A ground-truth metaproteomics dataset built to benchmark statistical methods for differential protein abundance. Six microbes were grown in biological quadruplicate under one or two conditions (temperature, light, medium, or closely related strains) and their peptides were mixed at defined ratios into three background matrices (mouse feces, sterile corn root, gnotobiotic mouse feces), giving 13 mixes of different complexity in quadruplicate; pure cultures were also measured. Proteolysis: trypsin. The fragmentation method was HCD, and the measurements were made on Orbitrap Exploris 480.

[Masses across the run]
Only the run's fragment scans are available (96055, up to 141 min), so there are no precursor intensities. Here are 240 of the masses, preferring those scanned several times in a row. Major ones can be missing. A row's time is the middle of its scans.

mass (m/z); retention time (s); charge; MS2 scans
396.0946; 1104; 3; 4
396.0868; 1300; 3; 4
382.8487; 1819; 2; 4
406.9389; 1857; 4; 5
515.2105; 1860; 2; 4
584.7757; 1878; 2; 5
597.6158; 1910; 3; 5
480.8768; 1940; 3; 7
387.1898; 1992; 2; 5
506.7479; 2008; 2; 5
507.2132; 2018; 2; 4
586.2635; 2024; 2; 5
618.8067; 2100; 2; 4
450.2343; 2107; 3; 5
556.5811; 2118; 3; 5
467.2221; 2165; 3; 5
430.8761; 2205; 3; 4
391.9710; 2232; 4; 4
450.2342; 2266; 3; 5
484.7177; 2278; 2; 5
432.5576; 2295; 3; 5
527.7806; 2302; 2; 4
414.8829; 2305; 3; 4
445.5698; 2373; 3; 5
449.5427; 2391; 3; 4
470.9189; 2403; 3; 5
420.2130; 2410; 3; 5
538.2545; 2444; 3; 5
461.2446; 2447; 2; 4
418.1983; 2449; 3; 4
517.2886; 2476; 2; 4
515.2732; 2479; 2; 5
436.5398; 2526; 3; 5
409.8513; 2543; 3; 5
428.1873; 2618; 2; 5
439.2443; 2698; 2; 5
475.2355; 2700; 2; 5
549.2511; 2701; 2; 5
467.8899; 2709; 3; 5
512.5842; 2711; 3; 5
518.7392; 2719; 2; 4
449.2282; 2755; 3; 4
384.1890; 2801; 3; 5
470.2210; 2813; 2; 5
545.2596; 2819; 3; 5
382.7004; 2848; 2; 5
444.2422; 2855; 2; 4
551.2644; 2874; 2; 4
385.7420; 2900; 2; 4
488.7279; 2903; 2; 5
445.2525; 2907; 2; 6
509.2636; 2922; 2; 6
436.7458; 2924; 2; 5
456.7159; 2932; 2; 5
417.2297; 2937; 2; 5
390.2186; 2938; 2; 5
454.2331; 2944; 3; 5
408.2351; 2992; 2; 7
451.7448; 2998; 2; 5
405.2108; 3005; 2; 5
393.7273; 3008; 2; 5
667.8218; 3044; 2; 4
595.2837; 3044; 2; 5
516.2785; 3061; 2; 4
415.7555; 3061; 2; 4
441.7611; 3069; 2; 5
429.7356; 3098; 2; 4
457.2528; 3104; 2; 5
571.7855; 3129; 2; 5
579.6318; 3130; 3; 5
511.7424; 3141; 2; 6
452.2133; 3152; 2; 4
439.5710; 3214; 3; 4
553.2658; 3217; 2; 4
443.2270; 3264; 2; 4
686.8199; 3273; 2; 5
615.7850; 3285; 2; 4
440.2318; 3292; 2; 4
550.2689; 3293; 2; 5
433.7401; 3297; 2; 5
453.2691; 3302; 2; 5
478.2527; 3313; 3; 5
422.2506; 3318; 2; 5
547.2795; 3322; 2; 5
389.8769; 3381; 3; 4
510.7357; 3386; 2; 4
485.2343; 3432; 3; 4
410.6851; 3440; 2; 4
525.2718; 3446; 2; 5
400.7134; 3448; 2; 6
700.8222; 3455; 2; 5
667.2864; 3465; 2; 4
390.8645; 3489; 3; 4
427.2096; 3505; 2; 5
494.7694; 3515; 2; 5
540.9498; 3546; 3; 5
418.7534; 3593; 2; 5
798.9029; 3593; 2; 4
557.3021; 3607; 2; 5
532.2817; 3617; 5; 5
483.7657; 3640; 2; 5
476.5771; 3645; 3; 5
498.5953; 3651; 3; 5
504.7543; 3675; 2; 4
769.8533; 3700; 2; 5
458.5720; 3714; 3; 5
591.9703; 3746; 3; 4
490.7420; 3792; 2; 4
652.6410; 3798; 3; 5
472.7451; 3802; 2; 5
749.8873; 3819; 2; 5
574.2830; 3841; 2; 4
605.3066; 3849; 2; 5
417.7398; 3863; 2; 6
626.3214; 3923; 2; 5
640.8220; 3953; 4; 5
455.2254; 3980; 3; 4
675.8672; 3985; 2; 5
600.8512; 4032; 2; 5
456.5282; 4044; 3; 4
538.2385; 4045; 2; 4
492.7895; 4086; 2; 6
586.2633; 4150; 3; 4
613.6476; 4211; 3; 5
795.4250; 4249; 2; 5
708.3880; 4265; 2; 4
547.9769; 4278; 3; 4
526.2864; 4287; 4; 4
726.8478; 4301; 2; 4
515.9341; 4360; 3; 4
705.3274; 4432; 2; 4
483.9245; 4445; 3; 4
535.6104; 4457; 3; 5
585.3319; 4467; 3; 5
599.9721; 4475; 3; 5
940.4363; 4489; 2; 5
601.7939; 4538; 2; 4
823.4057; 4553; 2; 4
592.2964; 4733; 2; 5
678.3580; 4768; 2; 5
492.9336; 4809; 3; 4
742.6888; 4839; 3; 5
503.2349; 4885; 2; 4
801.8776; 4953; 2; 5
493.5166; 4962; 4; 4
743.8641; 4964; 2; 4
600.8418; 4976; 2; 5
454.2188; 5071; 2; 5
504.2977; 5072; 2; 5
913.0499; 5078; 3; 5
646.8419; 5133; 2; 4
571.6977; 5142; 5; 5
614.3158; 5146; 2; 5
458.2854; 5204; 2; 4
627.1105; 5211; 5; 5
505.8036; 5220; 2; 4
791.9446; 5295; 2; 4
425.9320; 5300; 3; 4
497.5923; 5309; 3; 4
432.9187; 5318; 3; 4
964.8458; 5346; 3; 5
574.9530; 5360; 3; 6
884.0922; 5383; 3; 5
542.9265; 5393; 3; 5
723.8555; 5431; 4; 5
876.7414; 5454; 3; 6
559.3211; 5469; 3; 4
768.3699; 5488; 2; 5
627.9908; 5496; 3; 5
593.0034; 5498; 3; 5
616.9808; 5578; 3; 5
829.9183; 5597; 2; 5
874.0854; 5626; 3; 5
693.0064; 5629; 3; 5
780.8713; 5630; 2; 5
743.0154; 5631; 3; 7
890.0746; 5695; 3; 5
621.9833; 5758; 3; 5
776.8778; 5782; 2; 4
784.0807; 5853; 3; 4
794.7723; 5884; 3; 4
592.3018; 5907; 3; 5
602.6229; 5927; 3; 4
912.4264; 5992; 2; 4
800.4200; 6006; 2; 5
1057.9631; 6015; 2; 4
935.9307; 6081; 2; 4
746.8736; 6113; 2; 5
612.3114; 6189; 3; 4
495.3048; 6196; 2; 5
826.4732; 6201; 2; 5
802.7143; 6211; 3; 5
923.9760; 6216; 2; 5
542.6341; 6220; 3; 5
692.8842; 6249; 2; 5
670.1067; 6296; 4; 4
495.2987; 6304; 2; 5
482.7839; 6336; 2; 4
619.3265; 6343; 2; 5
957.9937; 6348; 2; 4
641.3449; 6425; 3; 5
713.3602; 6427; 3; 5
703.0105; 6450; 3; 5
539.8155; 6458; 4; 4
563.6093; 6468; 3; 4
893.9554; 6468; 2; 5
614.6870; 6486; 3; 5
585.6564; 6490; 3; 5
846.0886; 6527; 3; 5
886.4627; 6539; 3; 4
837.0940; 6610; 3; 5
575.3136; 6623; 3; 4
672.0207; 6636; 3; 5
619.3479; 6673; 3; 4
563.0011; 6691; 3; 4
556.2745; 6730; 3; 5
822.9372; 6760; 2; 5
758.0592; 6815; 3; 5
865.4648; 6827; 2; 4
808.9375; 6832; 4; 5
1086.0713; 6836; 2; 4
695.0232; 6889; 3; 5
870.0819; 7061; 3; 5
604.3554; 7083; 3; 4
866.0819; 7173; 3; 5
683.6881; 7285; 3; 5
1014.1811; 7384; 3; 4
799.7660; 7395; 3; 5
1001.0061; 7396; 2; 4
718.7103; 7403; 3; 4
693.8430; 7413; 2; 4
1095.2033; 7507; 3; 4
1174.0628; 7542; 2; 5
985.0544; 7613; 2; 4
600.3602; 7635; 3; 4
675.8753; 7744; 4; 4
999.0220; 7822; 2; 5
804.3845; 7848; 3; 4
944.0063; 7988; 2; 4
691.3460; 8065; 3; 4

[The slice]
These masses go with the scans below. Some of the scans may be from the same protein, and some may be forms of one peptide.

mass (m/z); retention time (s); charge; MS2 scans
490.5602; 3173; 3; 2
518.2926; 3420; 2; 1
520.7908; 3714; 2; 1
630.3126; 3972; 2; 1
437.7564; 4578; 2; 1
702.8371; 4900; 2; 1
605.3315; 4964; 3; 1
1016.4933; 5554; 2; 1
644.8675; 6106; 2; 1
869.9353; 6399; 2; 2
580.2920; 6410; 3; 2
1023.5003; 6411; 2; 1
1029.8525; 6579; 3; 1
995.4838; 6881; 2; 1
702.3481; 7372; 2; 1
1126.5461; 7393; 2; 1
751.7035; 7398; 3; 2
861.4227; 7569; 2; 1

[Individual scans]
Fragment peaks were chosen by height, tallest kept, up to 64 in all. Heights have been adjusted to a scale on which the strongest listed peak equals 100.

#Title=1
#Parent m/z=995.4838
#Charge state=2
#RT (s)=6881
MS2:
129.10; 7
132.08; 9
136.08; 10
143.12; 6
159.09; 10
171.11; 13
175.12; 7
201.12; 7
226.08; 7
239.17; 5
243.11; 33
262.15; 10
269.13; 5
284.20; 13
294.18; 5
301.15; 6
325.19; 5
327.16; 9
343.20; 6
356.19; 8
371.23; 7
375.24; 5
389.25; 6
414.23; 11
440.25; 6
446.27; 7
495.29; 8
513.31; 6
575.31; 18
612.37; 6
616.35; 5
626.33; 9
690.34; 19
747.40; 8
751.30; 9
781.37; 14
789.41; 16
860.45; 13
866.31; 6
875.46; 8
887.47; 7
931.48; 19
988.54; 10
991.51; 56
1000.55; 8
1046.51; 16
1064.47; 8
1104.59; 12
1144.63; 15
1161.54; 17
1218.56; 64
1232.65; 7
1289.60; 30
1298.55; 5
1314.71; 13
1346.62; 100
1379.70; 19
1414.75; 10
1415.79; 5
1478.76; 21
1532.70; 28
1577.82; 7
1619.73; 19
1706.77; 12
Peptide call: GLLSSWGAGDDAAVDEALSR
P(correct): 99%
Competing matches: none
From: Transmembrane ATP-binding cationic transporter (RL3050, Q1MET7, Rhizobium johnstonii)
Marked peaks:
175.12  y1 +R
262.15  y2 +S
375.24  y3 +L
446.27  y4 +A
575.31  y5 +E
690.34  y6 +D
789.41  y7 +V
860.45  y8 +A
931.48  y9 +A
1046.51  y10 +D
1161.54  y11 +D
1218.56  y12 +G
1289.60  y13 +A
1346.62  y14 +G
1532.70  y15 +W
1619.73  y16 +S
1706.77  y17 +S
171.11  b2 +GL
284.20  b3 +L
371.23  b4 +S
440.25  b5-H2O
626.33  b6-H2O
143.12  a2
201.12  internal-LS
159.09  immonium W
Likely interfering peptide: LGATAVVM(+15.99)QLPIGAETEFK (2+), giving y2 294.18, b4 343.20, b5 414.23, b7 612.37, y7 781.37, b9 887.47, y9 991.51, b10 1000.55, y10 1104.59, y11 1232.65, y12 1379.70, y13 1478.76, y14 1577.82

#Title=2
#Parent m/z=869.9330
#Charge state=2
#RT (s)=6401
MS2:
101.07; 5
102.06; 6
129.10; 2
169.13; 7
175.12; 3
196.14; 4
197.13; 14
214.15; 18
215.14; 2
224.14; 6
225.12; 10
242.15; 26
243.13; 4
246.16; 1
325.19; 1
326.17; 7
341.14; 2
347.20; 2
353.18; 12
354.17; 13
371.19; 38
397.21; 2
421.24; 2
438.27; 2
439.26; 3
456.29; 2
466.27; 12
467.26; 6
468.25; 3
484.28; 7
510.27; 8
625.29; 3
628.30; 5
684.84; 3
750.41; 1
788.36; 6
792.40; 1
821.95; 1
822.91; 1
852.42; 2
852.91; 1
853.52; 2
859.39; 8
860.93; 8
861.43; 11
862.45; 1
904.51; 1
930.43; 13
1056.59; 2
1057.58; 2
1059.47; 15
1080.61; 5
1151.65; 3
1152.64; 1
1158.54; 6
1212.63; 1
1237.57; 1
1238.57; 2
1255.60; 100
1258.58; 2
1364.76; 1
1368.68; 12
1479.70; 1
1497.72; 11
Peptide call: QLELPVEAAYDYTAR
P(correct): 99%
Competing matches: none
From: Enoyl-CoA hydratase domain-containing protein 3, mitochondrial (RL1675, Q1MIP0, Rhizobium johnstonii)
Marked peaks:
175.12  y1 +R
246.16  y2 +A
347.20  y3 +T
510.27  y4 +Y
625.29  y5 +D
788.36  y6 +Y
859.39  y7 +A
930.43  y8 +A
1059.47  y9 +E
1158.54  y10 +V
1255.60  y11 +P
628.30  y11++
1368.68  y12 +L
684.84  y12++
1497.72  y13 +E
242.15  b2 +QL
371.19  b3 +E
484.28  b4 +L
1238.57  y11-NH3
1479.70  y13-H2O
224.14  b2-H2O
225.12  b2-NH3
353.18  b3-H2O
354.17  b3-NH3
466.27  b4-H2O
101.07  a1
214.15  a2
860.93  precursor-H2O++
169.13  internal-PV-CO
197.13  internal-PV
326.17  internal-PVE
468.25  internal-PVEAA
102.06  immonium E
861.43  precursor-H2O++ M+1

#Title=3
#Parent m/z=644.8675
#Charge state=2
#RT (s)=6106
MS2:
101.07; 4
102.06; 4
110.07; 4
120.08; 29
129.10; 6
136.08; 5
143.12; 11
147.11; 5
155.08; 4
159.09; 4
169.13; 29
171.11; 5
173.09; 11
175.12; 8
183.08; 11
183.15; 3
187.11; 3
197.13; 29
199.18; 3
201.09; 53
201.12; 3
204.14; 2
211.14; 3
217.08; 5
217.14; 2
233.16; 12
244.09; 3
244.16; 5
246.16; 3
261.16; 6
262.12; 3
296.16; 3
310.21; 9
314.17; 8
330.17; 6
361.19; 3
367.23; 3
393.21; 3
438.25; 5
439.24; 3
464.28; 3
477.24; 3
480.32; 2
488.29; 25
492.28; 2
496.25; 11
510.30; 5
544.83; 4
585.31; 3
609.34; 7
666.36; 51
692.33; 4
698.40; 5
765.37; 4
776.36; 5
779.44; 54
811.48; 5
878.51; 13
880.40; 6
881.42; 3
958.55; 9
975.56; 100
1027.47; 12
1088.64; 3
Peptide call: EALPVIGLGTYR
P(correct): 99%
Competing matches: none
From: Aldo/keto reductase family protein (pRL80049, Q1M9G5, Rhizobium johnstonii)
Marked peaks:
175.12  y1 +R
496.25  y4 +GTY
609.34  y5 +L
666.36  y6 +G
779.44  y7 +I
878.51  y8 +V
975.56  y9 +P
488.29  y9++
1088.64  y10 +L
544.83  y10++
201.09  b2 +EA
314.17  b3 +L
510.30  b5 +PV
183.08  b2-H2O
296.16  b3-H2O
393.21  b4-H2O
492.28  b5-H2O
102.06  a1
173.09  a2
143.12  internal-IG-CO
169.13  internal-PV-CO
171.11  internal-IG
183.15  internal-LP-CO
197.13  internal-PV
211.14  internal-LP
310.21  internal-LPV
367.23  internal-PVIG
480.32  internal-PVIGL
136.08  immonium Y

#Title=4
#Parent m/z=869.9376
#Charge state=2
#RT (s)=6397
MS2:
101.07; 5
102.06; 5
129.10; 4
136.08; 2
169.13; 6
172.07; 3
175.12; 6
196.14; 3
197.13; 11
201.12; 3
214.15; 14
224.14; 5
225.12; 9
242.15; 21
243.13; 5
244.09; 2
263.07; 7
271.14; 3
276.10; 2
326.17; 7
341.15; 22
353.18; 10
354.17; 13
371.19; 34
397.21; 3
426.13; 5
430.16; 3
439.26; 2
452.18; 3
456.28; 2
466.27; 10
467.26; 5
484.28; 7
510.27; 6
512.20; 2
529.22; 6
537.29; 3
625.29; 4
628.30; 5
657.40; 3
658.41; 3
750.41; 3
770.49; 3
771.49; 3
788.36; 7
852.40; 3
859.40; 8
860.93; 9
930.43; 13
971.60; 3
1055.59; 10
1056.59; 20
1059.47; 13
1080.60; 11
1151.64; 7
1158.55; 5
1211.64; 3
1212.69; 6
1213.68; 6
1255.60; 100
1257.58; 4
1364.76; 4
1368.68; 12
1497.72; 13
The same precursor as scan 2 and at about the same time. Shared peaks include that scan's y7, y8, y9, y10, y11, y11++, y12 and y13.
Peptide call: QLELPVEAAYDYTAR
P(correct): 99%
Competing matches: none
From: Enoyl-CoA hydratase domain-containing protein 3, mitochondrial (RL1675, Q1MIP0, Rhizobium johnstonii)
Marked peaks:
175.12  y1 +R
510.27  y4 +YTA
625.29  y5 +D
788.36  y6 +Y
859.40  y7 +A
930.43  y8 +A
1059.47  y9 +E
1158.55  y10 +V
1255.60  y11 +P
628.30  y11++
1368.68  y12 +L
1497.72  y13 +E
242.15  b2 +QL
371.19  b3 +E
484.28  b4 +L
224.14  b2-H2O
225.12  b2-NH3
353.18  b3-H2O
354.17  b3-NH3
466.27  b4-H2O
101.07  a1
214.15  a2
456.28  a4
860.93  precursor-H2O++
169.13  internal-PV-CO
197.13  internal-PV
326.17  internal-PVE
397.21  internal-PVEA
439.26  internal-ELPV
102.06  immonium E
136.08  immonium Y

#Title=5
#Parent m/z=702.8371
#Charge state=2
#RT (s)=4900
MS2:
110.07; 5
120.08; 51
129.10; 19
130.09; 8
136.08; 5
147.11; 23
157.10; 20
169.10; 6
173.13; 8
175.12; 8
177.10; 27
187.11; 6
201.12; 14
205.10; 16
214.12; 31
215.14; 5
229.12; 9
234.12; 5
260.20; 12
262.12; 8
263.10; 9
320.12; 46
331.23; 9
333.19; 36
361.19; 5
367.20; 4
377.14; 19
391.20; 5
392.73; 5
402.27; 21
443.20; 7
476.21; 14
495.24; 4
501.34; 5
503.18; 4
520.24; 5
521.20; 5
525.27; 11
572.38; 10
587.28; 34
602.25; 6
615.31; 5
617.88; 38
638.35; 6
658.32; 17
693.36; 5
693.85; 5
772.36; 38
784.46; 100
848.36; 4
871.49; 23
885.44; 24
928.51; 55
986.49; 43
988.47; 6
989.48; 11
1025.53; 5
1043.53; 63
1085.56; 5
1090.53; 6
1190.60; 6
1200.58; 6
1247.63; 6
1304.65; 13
Peptide call: GFDVTLNAPGEER
P(correct): 90%
Competing matches: none
From: Aldo/keto reductase family protein (pRL80049, Q1M9G5, Rhizobium johnstonii)
Marked peaks:
175.12  y1 +R
587.28  y5
658.32  y6 +A
772.36  y7 +N
885.44  y8 +L
986.49  y9 +T
1085.56  y10 +V
1200.58  y11 +D
205.10  b2 +GF
320.12  b3 +D
520.24  b5 +VT
615.31  b6-H2O
177.10  a2
120.08  immonium F
Likely interfering peptide: VGGFDGSPDAVAAIK (2+), giving y1 147.11, b2 157.10, b3 214.12, y2 260.20, y3 331.23, b4 361.19, y4 402.27, b5 476.21, y5 501.34, y6 572.38, y8 784.46, y9 871.49, y10 928.51, y11 1043.53, y12 1190.60, y13 1247.63, y14 1304.65

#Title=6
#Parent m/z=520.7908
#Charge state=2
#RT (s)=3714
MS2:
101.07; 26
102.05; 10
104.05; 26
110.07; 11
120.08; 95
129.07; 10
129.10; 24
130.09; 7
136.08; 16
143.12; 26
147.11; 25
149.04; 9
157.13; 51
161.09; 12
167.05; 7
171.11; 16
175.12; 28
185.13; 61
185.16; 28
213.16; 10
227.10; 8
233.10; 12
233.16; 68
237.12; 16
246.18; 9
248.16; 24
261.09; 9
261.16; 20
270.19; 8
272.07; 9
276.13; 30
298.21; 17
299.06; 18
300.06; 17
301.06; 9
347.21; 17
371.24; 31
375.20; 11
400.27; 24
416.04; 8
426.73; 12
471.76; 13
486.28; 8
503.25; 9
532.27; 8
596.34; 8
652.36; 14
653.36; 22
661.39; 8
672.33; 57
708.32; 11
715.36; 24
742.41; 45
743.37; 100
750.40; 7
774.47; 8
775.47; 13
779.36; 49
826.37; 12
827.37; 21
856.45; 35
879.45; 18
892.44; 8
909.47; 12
Peptide call: ALIAGEDPVR
P(correct): 99%
Competing matches: none
From: HTH cro/C1-type domain-containing protein (RL0620, Q1MLN9, Rhizobium johnstonii)
Marked peaks:
175.12  y1 +R
371.24  y3 +PV
672.33  y6 +GED
743.37  y7 +A
856.45  y8 +I
185.13  b2 +AL
298.21  b3 +I
157.13  a2
102.05  immonium E

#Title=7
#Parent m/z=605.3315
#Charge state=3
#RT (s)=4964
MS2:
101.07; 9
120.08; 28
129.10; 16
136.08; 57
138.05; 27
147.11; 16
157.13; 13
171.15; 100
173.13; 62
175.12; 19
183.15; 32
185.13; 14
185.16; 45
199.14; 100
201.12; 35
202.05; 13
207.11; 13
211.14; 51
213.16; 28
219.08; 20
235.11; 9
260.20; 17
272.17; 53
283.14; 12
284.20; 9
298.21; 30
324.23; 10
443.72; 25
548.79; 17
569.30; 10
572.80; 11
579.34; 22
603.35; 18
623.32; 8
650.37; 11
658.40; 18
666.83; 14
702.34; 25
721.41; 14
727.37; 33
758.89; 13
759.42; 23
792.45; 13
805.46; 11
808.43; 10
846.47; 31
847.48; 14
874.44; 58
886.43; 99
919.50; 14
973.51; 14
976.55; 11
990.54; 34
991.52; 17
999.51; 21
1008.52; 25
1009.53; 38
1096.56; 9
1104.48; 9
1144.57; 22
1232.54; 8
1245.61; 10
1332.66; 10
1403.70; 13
Peptide call: VVVIASTGNVFSAGHDLK
P(correct): 65%
Competing matches: VVVLASTGNVFSAGHDLK, probability 35%
These differ only by I and L, which have the same mass.
From: Enoyl-CoA hydratase domain-containing protein 3, mitochondrial (RL1675, Q1MIP0, Rhizobium johnstonii)
Marked peaks, assuming the first:
147.11  y1 +K
260.20  y2 +L
569.30  y5 +GHD
727.37  y7 +SA
874.44  y8 +F
973.51  y9 +V
1144.57  y11 +GN
1245.61  y12 +T
623.32  y12++
1332.66  y13 +S
666.83  y13++
1403.70  y14 +A
758.89  y15++ +I
808.43  y16++ +V
199.14  b2 +VV
298.21  b3 +V
129.10  y1-H2O
171.15  a2
284.20  internal-VIA
120.08  immonium F

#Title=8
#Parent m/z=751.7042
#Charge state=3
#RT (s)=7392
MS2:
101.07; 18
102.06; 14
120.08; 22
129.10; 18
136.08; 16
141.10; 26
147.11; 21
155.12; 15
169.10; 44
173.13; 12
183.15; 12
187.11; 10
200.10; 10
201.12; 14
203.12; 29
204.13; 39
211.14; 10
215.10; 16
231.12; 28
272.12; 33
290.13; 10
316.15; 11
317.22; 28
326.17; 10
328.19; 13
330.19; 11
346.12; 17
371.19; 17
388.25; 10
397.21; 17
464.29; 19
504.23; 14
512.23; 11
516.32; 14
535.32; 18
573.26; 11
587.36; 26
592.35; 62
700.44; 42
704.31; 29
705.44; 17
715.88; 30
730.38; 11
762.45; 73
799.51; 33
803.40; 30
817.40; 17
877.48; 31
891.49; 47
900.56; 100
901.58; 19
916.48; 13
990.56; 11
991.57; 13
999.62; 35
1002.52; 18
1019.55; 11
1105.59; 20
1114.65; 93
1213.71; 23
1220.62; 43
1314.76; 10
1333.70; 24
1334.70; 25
Peptide call: VMVENMLTEDAQEGIGAFLGK as its M+1 isotope
P(correct): 90%
Competing matches: none
From: Enoyl-CoA hydratase domain-containing protein 3, mitochondrial (RL1675, Q1MIP0, Rhizobium johnstonii)
Marked peaks:
147.11  y1 +K
204.13  y2 +G
317.22  y3 +L
464.29  y4 +F
535.32  y5 +A
592.35  y6 +G
705.44  y7 +I
762.45  y8 +G
891.49  y9 +E
1019.55  y10 +Q
231.12  b2 +VM
330.19  b3 +V
573.26  b5 +EN
704.31  b6 +M
817.40  b7 +L
129.10  y1-H2O
187.11  y2-NH3
1002.52  y10-NH3
203.12  a2
346.12  internal-TED
101.07  immonium Q
102.06  immonium E
120.08  immonium F
Likely interfering peptide: APLDDINDIFAGLK (2+), giving b2 169.10, y4 388.25, b4 397.21, b5 512.23, y8 877.48, y9 990.56, y10 1105.59, y11 1220.62, y12 1333.70

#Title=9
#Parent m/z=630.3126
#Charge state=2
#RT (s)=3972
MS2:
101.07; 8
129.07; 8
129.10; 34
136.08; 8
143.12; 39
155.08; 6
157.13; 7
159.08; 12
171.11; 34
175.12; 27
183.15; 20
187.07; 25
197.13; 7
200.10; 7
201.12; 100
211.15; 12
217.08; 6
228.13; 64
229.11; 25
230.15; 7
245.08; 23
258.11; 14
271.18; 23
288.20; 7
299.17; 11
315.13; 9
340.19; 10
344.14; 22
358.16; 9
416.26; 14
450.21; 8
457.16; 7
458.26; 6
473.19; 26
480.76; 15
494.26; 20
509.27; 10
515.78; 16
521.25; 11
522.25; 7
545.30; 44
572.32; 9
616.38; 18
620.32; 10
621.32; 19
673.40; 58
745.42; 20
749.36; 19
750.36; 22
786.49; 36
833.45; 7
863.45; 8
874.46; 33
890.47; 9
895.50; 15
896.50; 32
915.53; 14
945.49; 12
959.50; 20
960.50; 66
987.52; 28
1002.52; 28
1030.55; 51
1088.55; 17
Peptide call: DAAGAEEGGLLTR
P(correct): 98%
Competing matches: none
From: Enoyl-CoA hydratase domain-containing protein 3, mitochondrial (RL1675, Q1MIP0, Rhizobium johnstonii)
Marked peaks:
175.12  y1 +R
616.38  y6
745.42  y7 +E
874.46  y8 +E
945.49  y9 +A
1002.52  y10 +G
187.07  b2 +DA
258.11  b3 +A
315.13  b4 +G
159.08  a2
Likely interfering peptide: DIDELKEQLR (2+), giving y2 288.20, b3 344.14, y3 416.26, b4 473.19, y4 545.30, y5 673.40, y6 786.49, y7 915.53, y8 1030.55

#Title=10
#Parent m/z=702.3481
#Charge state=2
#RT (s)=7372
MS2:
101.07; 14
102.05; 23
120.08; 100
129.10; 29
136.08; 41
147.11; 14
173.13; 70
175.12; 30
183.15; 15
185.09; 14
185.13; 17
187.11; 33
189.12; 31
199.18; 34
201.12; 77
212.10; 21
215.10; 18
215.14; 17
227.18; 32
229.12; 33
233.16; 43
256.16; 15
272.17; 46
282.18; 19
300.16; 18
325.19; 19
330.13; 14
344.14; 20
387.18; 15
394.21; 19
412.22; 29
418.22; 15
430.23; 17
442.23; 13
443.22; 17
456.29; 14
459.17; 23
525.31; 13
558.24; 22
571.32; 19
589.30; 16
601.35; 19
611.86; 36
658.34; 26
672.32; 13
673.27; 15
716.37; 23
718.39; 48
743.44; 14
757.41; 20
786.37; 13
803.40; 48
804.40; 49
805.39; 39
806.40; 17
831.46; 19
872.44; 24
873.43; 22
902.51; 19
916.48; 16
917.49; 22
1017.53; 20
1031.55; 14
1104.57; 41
Peptide call: SIASALDVDLDDVA
P(correct): 90%
Competing matches: none
From: HTH cro/C1-type domain-containing protein (RL0620, Q1MLN9, Rhizobium johnstonii)
Marked peaks:
189.12  y2 +VA
201.12  b2 +SI
430.23  b5 +ASA
658.34  b7 +LD
757.41  b8 +V
412.22  b5-H2O
525.31  b6-H2O
173.13  a2
Likely interfering peptide: FLPNLC(+57.02)QVTLISDALNQR (3+), giving y1 175.12, y6 716.37, y7 803.40, b7 873.43, y8 916.48

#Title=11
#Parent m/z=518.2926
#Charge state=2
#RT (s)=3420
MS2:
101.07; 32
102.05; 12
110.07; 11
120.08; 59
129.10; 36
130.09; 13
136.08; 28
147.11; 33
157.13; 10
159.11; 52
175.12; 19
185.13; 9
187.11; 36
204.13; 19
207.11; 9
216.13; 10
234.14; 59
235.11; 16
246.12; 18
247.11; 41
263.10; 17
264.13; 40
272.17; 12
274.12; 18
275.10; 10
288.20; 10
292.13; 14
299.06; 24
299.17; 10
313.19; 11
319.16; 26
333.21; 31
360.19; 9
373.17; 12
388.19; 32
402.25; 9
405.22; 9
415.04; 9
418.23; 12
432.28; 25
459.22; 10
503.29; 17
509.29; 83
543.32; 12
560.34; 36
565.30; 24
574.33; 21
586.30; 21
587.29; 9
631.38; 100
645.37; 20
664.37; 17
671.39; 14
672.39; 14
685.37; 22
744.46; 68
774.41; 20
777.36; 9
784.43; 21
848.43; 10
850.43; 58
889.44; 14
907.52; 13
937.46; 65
Peptide call: QYLAQVVSK
P(correct): 99%
Competing matches: none
From: Enoyl-CoA hydratase domain-containing protein 3, mitochondrial (RL1675, Q1MIP0, Rhizobium johnstonii)
Marked peaks:
147.11  y1 +K
234.14  y2 +S
333.21  y3 +V
432.28  y4 +V
560.34  y5 +Q
631.38  y6 +A
744.46  y7 +L
907.52  y8 +Y
292.13  b2 +QY
405.22  b3 +L
129.10  y1-H2O
130.09  y1-NH3
216.13  y2-H2O
543.32  y5-NH3
274.12  b2-H2O
275.10  b2-NH3
388.19  b3-NH3
459.22  b4-NH3
586.30  b5-H2O
685.37  b6-H2O
784.43  b7-H2O
101.07  a1
264.13  a2
509.29  precursor-H2O++
157.13  internal-LA-CO
159.11  internal-VS-CO
185.13  internal-LA
187.11  internal-VS
299.17  internal-AQV
313.19  internal-LAQ
136.08  immonium Y

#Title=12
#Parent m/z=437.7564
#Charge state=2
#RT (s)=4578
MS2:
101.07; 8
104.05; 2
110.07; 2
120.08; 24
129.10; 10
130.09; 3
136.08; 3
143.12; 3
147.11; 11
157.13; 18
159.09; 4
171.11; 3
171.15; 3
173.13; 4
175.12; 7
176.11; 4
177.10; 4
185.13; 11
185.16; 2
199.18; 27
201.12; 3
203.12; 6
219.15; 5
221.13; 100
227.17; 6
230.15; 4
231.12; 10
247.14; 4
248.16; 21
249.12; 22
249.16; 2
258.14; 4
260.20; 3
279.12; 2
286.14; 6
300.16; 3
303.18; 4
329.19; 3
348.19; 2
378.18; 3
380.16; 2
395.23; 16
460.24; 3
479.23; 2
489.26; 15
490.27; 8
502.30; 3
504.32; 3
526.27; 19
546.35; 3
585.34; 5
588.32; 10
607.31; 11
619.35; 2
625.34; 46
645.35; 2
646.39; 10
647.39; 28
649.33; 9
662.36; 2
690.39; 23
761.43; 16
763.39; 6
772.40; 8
Peptide call: LAADLMLK
P(correct): 90%
Competing matches: none
From: Enoyl-CoA hydratase domain-containing protein 3, mitochondrial (RL1675, Q1MIP0, Rhizobium johnstonii)
Marked peaks:
147.11  y1 +K
260.20  y2 +L
504.32  y4 +LM
619.35  y5 +D
690.39  y6 +A
761.43  y7 +A
185.13  b2 +LA
129.10  y1-H2O
130.09  y1-NH3
157.13  a2
104.05  immonium M
Likely interfering peptide: TFVMFTK (2+), giving y2 248.16, b2 249.12, b3 348.19, y3 395.23, b4 479.23, y4 526.27, y5 625.34, y6 772.40

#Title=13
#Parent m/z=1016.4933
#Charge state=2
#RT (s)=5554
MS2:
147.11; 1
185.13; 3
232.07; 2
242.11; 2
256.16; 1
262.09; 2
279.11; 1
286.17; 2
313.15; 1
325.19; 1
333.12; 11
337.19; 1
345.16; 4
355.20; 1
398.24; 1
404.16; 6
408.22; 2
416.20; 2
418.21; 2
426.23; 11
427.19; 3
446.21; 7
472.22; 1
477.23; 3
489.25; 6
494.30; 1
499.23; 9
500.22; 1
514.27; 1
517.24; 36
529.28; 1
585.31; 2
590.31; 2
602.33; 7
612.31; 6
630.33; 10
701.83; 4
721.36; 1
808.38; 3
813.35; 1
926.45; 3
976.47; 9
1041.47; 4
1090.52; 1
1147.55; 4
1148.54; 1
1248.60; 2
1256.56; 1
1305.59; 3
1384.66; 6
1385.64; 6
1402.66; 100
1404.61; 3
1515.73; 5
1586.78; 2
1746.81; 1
Peptide call: AITC(+57.02)AIPGTGNPASMIDNTK
P(correct): 99%
Competing matches: none
From: Aldo/keto reductase family protein (pRL80049, Q1M9G5, Rhizobium johnstonii)
Marked peaks:
147.11  y1 +K
477.23  y4 +DNT
590.31  y5 +I
721.36  y6 +M
808.38  y7 +S
976.47  y9 +PA
1090.52  y10 +N
1147.55  y11 +G
1248.60  y12 +T
1305.59  y13 +G
1402.66  y14 +P
701.83  y14++
1515.73  y15 +I
1586.78  y16 +A
1746.81  y17 +C(+57.02)
185.13  b2 +AI
286.17  b3 +T
446.21  b4 +C(+57.02)
517.24  b5 +A
630.33  b6 +I
1384.66  y14-H2O
1385.64  y14-NH3
499.23  b5-H2O
612.31  b6-H2O
418.21  a4
489.25  a5
602.33  a6
232.07  internal-C(+57.02)A
262.09  internal-TC(+57.02)
313.15  internal-PGTG
333.12  internal-TC(+57.02)A
345.16  internal-C(+57.02)AI
427.19  internal-PGTGN

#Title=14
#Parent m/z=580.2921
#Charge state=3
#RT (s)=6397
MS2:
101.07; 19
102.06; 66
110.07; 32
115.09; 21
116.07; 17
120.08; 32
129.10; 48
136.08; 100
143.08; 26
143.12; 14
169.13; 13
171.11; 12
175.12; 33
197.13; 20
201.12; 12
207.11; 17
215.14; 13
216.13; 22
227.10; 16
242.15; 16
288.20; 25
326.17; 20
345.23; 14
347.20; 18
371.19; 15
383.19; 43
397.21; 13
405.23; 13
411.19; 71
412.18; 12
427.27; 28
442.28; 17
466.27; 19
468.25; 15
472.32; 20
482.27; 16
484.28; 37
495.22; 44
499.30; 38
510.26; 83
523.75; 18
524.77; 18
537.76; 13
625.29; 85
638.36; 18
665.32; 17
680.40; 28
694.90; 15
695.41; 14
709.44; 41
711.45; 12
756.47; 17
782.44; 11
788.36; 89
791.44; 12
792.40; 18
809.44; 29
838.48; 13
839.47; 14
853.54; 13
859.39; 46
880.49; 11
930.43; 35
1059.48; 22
The same neutral mass as scan 2, in a different charge state and at about the same time. The peaks in common include that scan's y1, y3, y4, y5, y6, y7, y8 and y9.
Peptide call: QLELPVEAAYDYTAR
P(correct): 99%
Competing matches: none
From: Enoyl-CoA hydratase domain-containing protein 3, mitochondrial (RL1675, Q1MIP0, Rhizobium johnstonii)
Marked peaks:
175.12  y1 +R
347.20  y3 +TA
510.26  y4 +Y
625.29  y5 +D
788.36  y6 +Y
859.39  y7 +A
930.43  y8 +A
1059.48  y9 +E
242.15  b2 +QL
371.19  b3 +E
484.28  b4 +L
680.40  b6 +PV
809.44  b7 +E
466.27  b4-H2O
791.44  b7-H2O
101.07  a1
115.09  internal-AA-CO
143.08  internal-AA
169.13  internal-PV-CO
197.13  internal-PV
326.17  internal-PVE
102.06  immonium E
136.08  immonium Y
Likely interfering peptide: LTLKNPDEHIILPEIISKEPLGPAVR (5+), giving b2 215.14, y4 442.28, y5 499.30, y7 709.44, b7 782.44, y8 838.48

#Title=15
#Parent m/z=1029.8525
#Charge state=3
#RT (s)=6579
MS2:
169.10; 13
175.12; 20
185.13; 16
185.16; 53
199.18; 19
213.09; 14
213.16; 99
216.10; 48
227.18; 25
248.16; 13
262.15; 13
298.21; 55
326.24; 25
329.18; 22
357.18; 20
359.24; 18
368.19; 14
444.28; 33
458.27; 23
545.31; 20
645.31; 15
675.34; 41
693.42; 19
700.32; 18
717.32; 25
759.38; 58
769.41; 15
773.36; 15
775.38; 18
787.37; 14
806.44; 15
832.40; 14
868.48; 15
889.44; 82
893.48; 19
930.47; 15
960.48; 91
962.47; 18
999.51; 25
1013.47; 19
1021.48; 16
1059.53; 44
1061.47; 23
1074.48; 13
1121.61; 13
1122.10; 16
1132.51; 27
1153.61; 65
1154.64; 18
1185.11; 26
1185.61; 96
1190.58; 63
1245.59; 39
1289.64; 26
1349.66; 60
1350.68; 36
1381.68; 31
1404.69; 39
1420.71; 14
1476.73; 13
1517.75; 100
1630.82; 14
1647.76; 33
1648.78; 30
Peptide call: IVLPGNVYNFGPDALPAPTEESPQHPVTK
P(correct): 90%
Competing matches: none
From: Conserved hypothetical exported protein (RL3434, Q1MDQ5, Rhizobium johnstonii)
Marked peaks:
248.16  y2 +TK
444.28  y4 +PV
806.44  y7 +PQH
893.48  y8 +S
1349.66  y12
675.34  y12++
1420.71  y13 +A
1517.75  y14 +P
759.38  y14++
1630.82  y15 +L
1059.53  y20++
1381.68  y26++
213.16  b2 +IV
326.24  b3 +L
693.42  b7
185.16  a2
368.19  internal-PGNV
Likely interfering peptide: LIALGDADVMVAGGTESPVSR (2+), giving y1 175.12, b2 227.18, y2 262.15, b3 298.21, y4 458.27, y5 545.31, b8 769.41, b9 868.48, y9 889.44, y10 960.48, y12 1190.58, y17 1647.76

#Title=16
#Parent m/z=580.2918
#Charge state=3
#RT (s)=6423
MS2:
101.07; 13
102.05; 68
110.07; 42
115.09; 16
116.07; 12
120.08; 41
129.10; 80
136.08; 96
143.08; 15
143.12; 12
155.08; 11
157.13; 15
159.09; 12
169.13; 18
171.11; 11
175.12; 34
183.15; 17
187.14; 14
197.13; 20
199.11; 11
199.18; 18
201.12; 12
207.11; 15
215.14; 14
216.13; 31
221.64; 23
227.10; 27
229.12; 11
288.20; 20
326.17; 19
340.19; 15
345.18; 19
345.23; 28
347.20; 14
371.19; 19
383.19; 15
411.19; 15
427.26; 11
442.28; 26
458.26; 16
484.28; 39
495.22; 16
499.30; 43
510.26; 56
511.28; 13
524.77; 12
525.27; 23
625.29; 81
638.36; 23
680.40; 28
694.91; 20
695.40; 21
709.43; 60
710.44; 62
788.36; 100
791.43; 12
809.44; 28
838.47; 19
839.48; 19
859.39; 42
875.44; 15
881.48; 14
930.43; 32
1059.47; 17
The same precursor as scan 14 and at about the same time. The peaks in common include that scan's y1, y3, y4, y5, y6, y7, y8 and y9.
Peptide call: QLELPVEAAYDYTAR
P(correct): 99%
Competing matches: none
From: Enoyl-CoA hydratase domain-containing protein 3, mitochondrial (RL1675, Q1MIP0, Rhizobium johnstonii)
Marked peaks:
175.12  y1 +R
347.20  y3 +TA
510.26  y4 +Y
625.29  y5 +D
788.36  y6 +Y
859.39  y7 +A
930.43  y8 +A
1059.47  y9 +E
371.19  b3 +QLE
484.28  b4 +L
680.40  b6 +PV
809.44  b7 +E
791.43  b7-H2O
101.07  a1
326.17  internal-PVE
340.19  internal-ELP
102.05  immonium E
136.08  immonium Y
Likely interfering peptide: LTLKNPDEHIILPEIISKEPLGPAVR (5+), giving b2 215.14, y3 345.23, y4 442.28, y5 499.30, y7 709.43

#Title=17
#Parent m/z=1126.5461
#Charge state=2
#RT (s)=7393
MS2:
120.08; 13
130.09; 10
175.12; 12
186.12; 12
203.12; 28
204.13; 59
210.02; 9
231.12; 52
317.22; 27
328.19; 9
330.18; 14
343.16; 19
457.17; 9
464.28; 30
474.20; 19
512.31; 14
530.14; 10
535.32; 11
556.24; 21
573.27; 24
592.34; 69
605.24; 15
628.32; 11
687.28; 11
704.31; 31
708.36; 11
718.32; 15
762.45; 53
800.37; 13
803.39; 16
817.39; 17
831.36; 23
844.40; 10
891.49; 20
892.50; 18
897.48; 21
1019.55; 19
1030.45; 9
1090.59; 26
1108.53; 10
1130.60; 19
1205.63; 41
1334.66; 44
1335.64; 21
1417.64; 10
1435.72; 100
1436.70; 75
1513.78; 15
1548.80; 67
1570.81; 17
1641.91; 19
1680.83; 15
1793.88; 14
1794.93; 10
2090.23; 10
Peptide call: VMVENMLTEDAQEGIGAFLGK
P(correct): 99%
Competing matches: none
From: Enoyl-CoA hydratase domain-containing protein 3, mitochondrial (RL1675, Q1MIP0, Rhizobium johnstonii)
Marked peaks:
204.13  y2 +GK
317.22  y3 +L
464.28  y4 +F
535.32  y5 +A
592.34  y6 +G
762.45  y8 +GI
891.49  y9 +E
1019.55  y10 +Q
1090.59  y11 +A
1205.63  y12 +D
1334.66  y13 +E
1435.72  y14 +T
1548.80  y15 +L
1793.88  y17 +NM
231.12  b2 +VM
330.18  b3 +V
573.27  b5 +EN
704.31  b6 +M
817.39  b7 +L
130.09  y1-NH3
186.12  y2-H2O
556.24  b5-NH3
687.28  b6-NH3
800.37  b7-NH3
1030.45  b9-NH3
203.12  a2
343.16  internal-VEN
474.20  internal-MVEN
120.08  immonium F

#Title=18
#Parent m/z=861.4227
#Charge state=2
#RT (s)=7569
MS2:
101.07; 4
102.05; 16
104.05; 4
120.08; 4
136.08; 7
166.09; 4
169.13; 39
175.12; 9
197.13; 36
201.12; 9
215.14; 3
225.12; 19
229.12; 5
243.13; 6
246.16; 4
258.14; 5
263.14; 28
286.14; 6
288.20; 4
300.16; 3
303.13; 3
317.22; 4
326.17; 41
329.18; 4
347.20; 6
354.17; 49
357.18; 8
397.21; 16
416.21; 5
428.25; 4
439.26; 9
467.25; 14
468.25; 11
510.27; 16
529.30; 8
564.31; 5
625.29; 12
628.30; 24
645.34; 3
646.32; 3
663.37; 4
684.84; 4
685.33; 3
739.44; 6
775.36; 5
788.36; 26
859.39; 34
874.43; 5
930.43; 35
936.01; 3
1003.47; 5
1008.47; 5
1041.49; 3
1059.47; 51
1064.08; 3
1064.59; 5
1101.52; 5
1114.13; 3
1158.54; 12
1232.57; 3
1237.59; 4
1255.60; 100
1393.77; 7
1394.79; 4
Relative to scan 2, the neutral mass is about 17.02 Da lighter. Recurring here: scan 2's y6, y7, y8, y9, y10, y11, y11++ and y12++. Shifted by that mass: scan 2's b2 to 225.12, b3 to 354.17, b4 to 467.25.
Peptide call: (-17.03)-QLELPVEAAYDYTAR
P(correct): 99%
Competing matches: none
From: Enoyl-CoA hydratase domain-containing protein 3, mitochondrial (RL1675, Q1MIP0, Rhizobium johnstonii)
Marked peaks:
175.12  y1 +R
246.16  y2 +A
347.20  y3 +T
510.27  y4 +Y
625.29  y5 +D
788.36  y6 +Y
859.39  y7 +A
930.43  y8 +A
1059.47  y9 +E
1158.54  y10 +V
1255.60  y11 +P
628.30  y11++
684.84  y12++ +L
225.12  b2 +(-17.03)-QL
354.17  b3 +E
467.25  b4 +L
663.37  b6 +PV
1237.59  y11-H2O
197.13  a2
326.17  a3
439.26  a4
201.12  internal-VE-CO
215.14  internal-LE-CO
229.12  internal-VE
243.13  internal-LE
300.16  internal-VEA
397.21  internal-PVEA
468.25  internal-PVEAA
101.07  immonium Q
102.05  immonium E
136.08  immonium Y

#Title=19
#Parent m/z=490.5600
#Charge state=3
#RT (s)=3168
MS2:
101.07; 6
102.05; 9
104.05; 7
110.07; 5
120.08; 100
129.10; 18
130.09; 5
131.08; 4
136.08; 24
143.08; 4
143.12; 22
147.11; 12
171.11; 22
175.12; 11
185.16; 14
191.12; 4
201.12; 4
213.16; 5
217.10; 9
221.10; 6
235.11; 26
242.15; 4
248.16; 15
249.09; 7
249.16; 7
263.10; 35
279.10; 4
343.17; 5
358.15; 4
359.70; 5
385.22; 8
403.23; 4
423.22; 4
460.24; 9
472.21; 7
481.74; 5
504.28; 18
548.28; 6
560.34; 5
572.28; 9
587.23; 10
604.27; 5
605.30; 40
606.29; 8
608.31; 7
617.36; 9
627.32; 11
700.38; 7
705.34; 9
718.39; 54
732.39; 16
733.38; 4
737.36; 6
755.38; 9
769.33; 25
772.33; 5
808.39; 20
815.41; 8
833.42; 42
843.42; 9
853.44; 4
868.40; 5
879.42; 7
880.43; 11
Peptide call: RADEDQGAGFFEK
P(correct): 99%
Competing matches: none
From: Enoyl-CoA hydratase domain-containing protein 3, mitochondrial (RL1675, Q1MIP0, Rhizobium johnstonii)
Marked peaks:
147.11  y1 +K
423.22  y3 +FE
627.32  y5 +GF
755.38  y7 +GA
343.17  b3 +RAD
472.21  b4 +E
587.23  b5 +D
358.15  b6++ +Q
772.33  b7 +G
129.10  y1-H2O
130.09  y1-NH3
737.36  y7-H2O
101.07  immonium Q
102.05  immonium E
120.08  immonium F

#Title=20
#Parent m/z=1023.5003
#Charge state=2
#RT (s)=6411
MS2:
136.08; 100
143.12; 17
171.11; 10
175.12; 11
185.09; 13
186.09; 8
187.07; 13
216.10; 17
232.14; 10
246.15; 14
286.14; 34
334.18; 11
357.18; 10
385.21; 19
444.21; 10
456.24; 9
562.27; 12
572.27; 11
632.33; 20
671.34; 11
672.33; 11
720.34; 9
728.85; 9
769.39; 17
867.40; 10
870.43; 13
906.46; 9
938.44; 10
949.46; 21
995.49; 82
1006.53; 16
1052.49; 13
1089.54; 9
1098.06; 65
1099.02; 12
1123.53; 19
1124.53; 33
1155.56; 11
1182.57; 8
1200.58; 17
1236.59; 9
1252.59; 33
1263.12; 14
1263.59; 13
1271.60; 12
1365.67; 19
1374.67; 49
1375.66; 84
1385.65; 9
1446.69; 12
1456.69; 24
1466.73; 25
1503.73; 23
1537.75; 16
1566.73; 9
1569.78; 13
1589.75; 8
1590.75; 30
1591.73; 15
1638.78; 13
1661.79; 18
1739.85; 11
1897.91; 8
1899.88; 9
Peptide call: GEVVASGAPEDVLTEDMIGR as its M+1 isotope
P(correct): 90%
Competing matches: none
From: Transmembrane ATP-binding cationic transporter (RL3050, Q1MET7, Rhizobium johnstonii)
Marked peaks:
175.12  y1 +R
232.14  y2 +G
720.34  y6
1374.67  y12
1589.75  y15 +SGA
187.07  b2 +GE
286.14  b3 +V
385.21  b4 +V
456.24  b5 +A
671.34  b8 +SGA
1375.66  y12 M+1
1590.75  y15 M+1

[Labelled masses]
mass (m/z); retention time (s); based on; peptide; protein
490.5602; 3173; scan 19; RADEDQGAGFFEK; Enoyl-CoA hydratase domain-containing protein 3, mitochondrial (Q1MIP0)
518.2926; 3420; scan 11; QYLAQVVSK; Enoyl-CoA hydratase domain-containing protein 3, mitochondrial (Q1MIP0)
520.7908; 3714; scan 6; ALIAGEDPVR; HTH cro/C1-type domain-containing protein (Q1MLN9)
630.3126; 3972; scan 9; DAAGAEEGGLLTR; Enoyl-CoA hydratase domain-containing protein 3, mitochondrial (Q1MIP0)
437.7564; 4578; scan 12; LAADLMLK; Enoyl-CoA hydratase domain-containing protein 3, mitochondrial (Q1MIP0)
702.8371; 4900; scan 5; GFDVTLNAPGEER; Aldo/keto reductase family protein (Q1M9G5)
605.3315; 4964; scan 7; VVVIASTGNVFSAGHDLK (I or L uncertain); Enoyl-CoA hydratase domain-containing protein 3, mitochondrial (Q1MIP0)
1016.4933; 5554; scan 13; AITC(+57.02)AIPGTGNPASMIDNTK; Aldo/keto reductase family protein (Q1M9G5)
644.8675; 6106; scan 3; EALPVIGLGTYR; Aldo/keto reductase family protein (Q1M9G5)
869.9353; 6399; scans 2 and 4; QLELPVEAAYDYTAR; Enoyl-CoA hydratase domain-containing protein 3, mitochondrial (Q1MIP0)
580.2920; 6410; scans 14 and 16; QLELPVEAAYDYTAR; Enoyl-CoA hydratase domain-containing protein 3, mitochondrial (Q1MIP0)
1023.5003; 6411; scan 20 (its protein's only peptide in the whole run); GEVVASGAPEDVLTEDMIGR as its M+1 isotope; Transmembrane ATP-binding cationic transporter (Q1MET7) (rests on one peptide)
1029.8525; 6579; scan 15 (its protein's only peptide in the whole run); IVLPGNVYNFGPDALPAPTEESPQHPVTK; Conserved hypothetical exported protein (Q1MDQ5) (rests on one peptide)
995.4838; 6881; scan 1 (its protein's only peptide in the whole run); GLLSSWGAGDDAAVDEALSR; Transmembrane ATP-binding cationic transporter (Q1MET7) (rests on one peptide)
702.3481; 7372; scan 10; SIASALDVDLDDVA; HTH cro/C1-type domain-containing protein (Q1MLN9)
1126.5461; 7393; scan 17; VMVENMLTEDAQEGIGAFLGK; Enoyl-CoA hydratase domain-containing protein 3, mitochondrial (Q1MIP0)
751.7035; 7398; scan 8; VMVENMLTEDAQEGIGAFLGK as its M+1 isotope; Enoyl-CoA hydratase domain-containing protein 3, mitochondrial (Q1MIP0)
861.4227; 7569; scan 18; (-17.03)-QLELPVEAAYDYTAR; Enoyl-CoA hydratase domain-containing protein 3, mitochondrial (Q1MIP0)

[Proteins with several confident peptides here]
- Scans 1 and 20: 2 peptides of Transmembrane ATP-binding cationic transporter (RL3050, Q1MET7, Rhizobium johnstonii). These scans cover residues 106-125 and 211-230 of its 254 residues.
- Scans 2, 4, 7, 8, 9, 11, 12, 14, 16, 17, 18 and 19: 7 peptides of Enoyl-CoA hydratase domain-containing protein 3, mitochondrial (RL1675, Q1MIP0, Rhizobium johnstonii). These scans cover residues 10-22, 64-81, 87-99, 103-110, 203-211 and 234-269 of its 276 residues.
- Scans 3, 5 and 13: 3 peptides of Aldo/keto reductase family protein (pRL80049, Q1M9G5, Rhizobium johnstonii). These scans cover residues 11-35 and 233-252 of its 271 residues.
- Scans 6 and 10: 2 peptides of HTH cro/C1-type domain-containing protein (RL0620, Q1MLN9, Rhizobium johnstonii). These scans cover residues 52-61 and 102-115 of its 115 residues.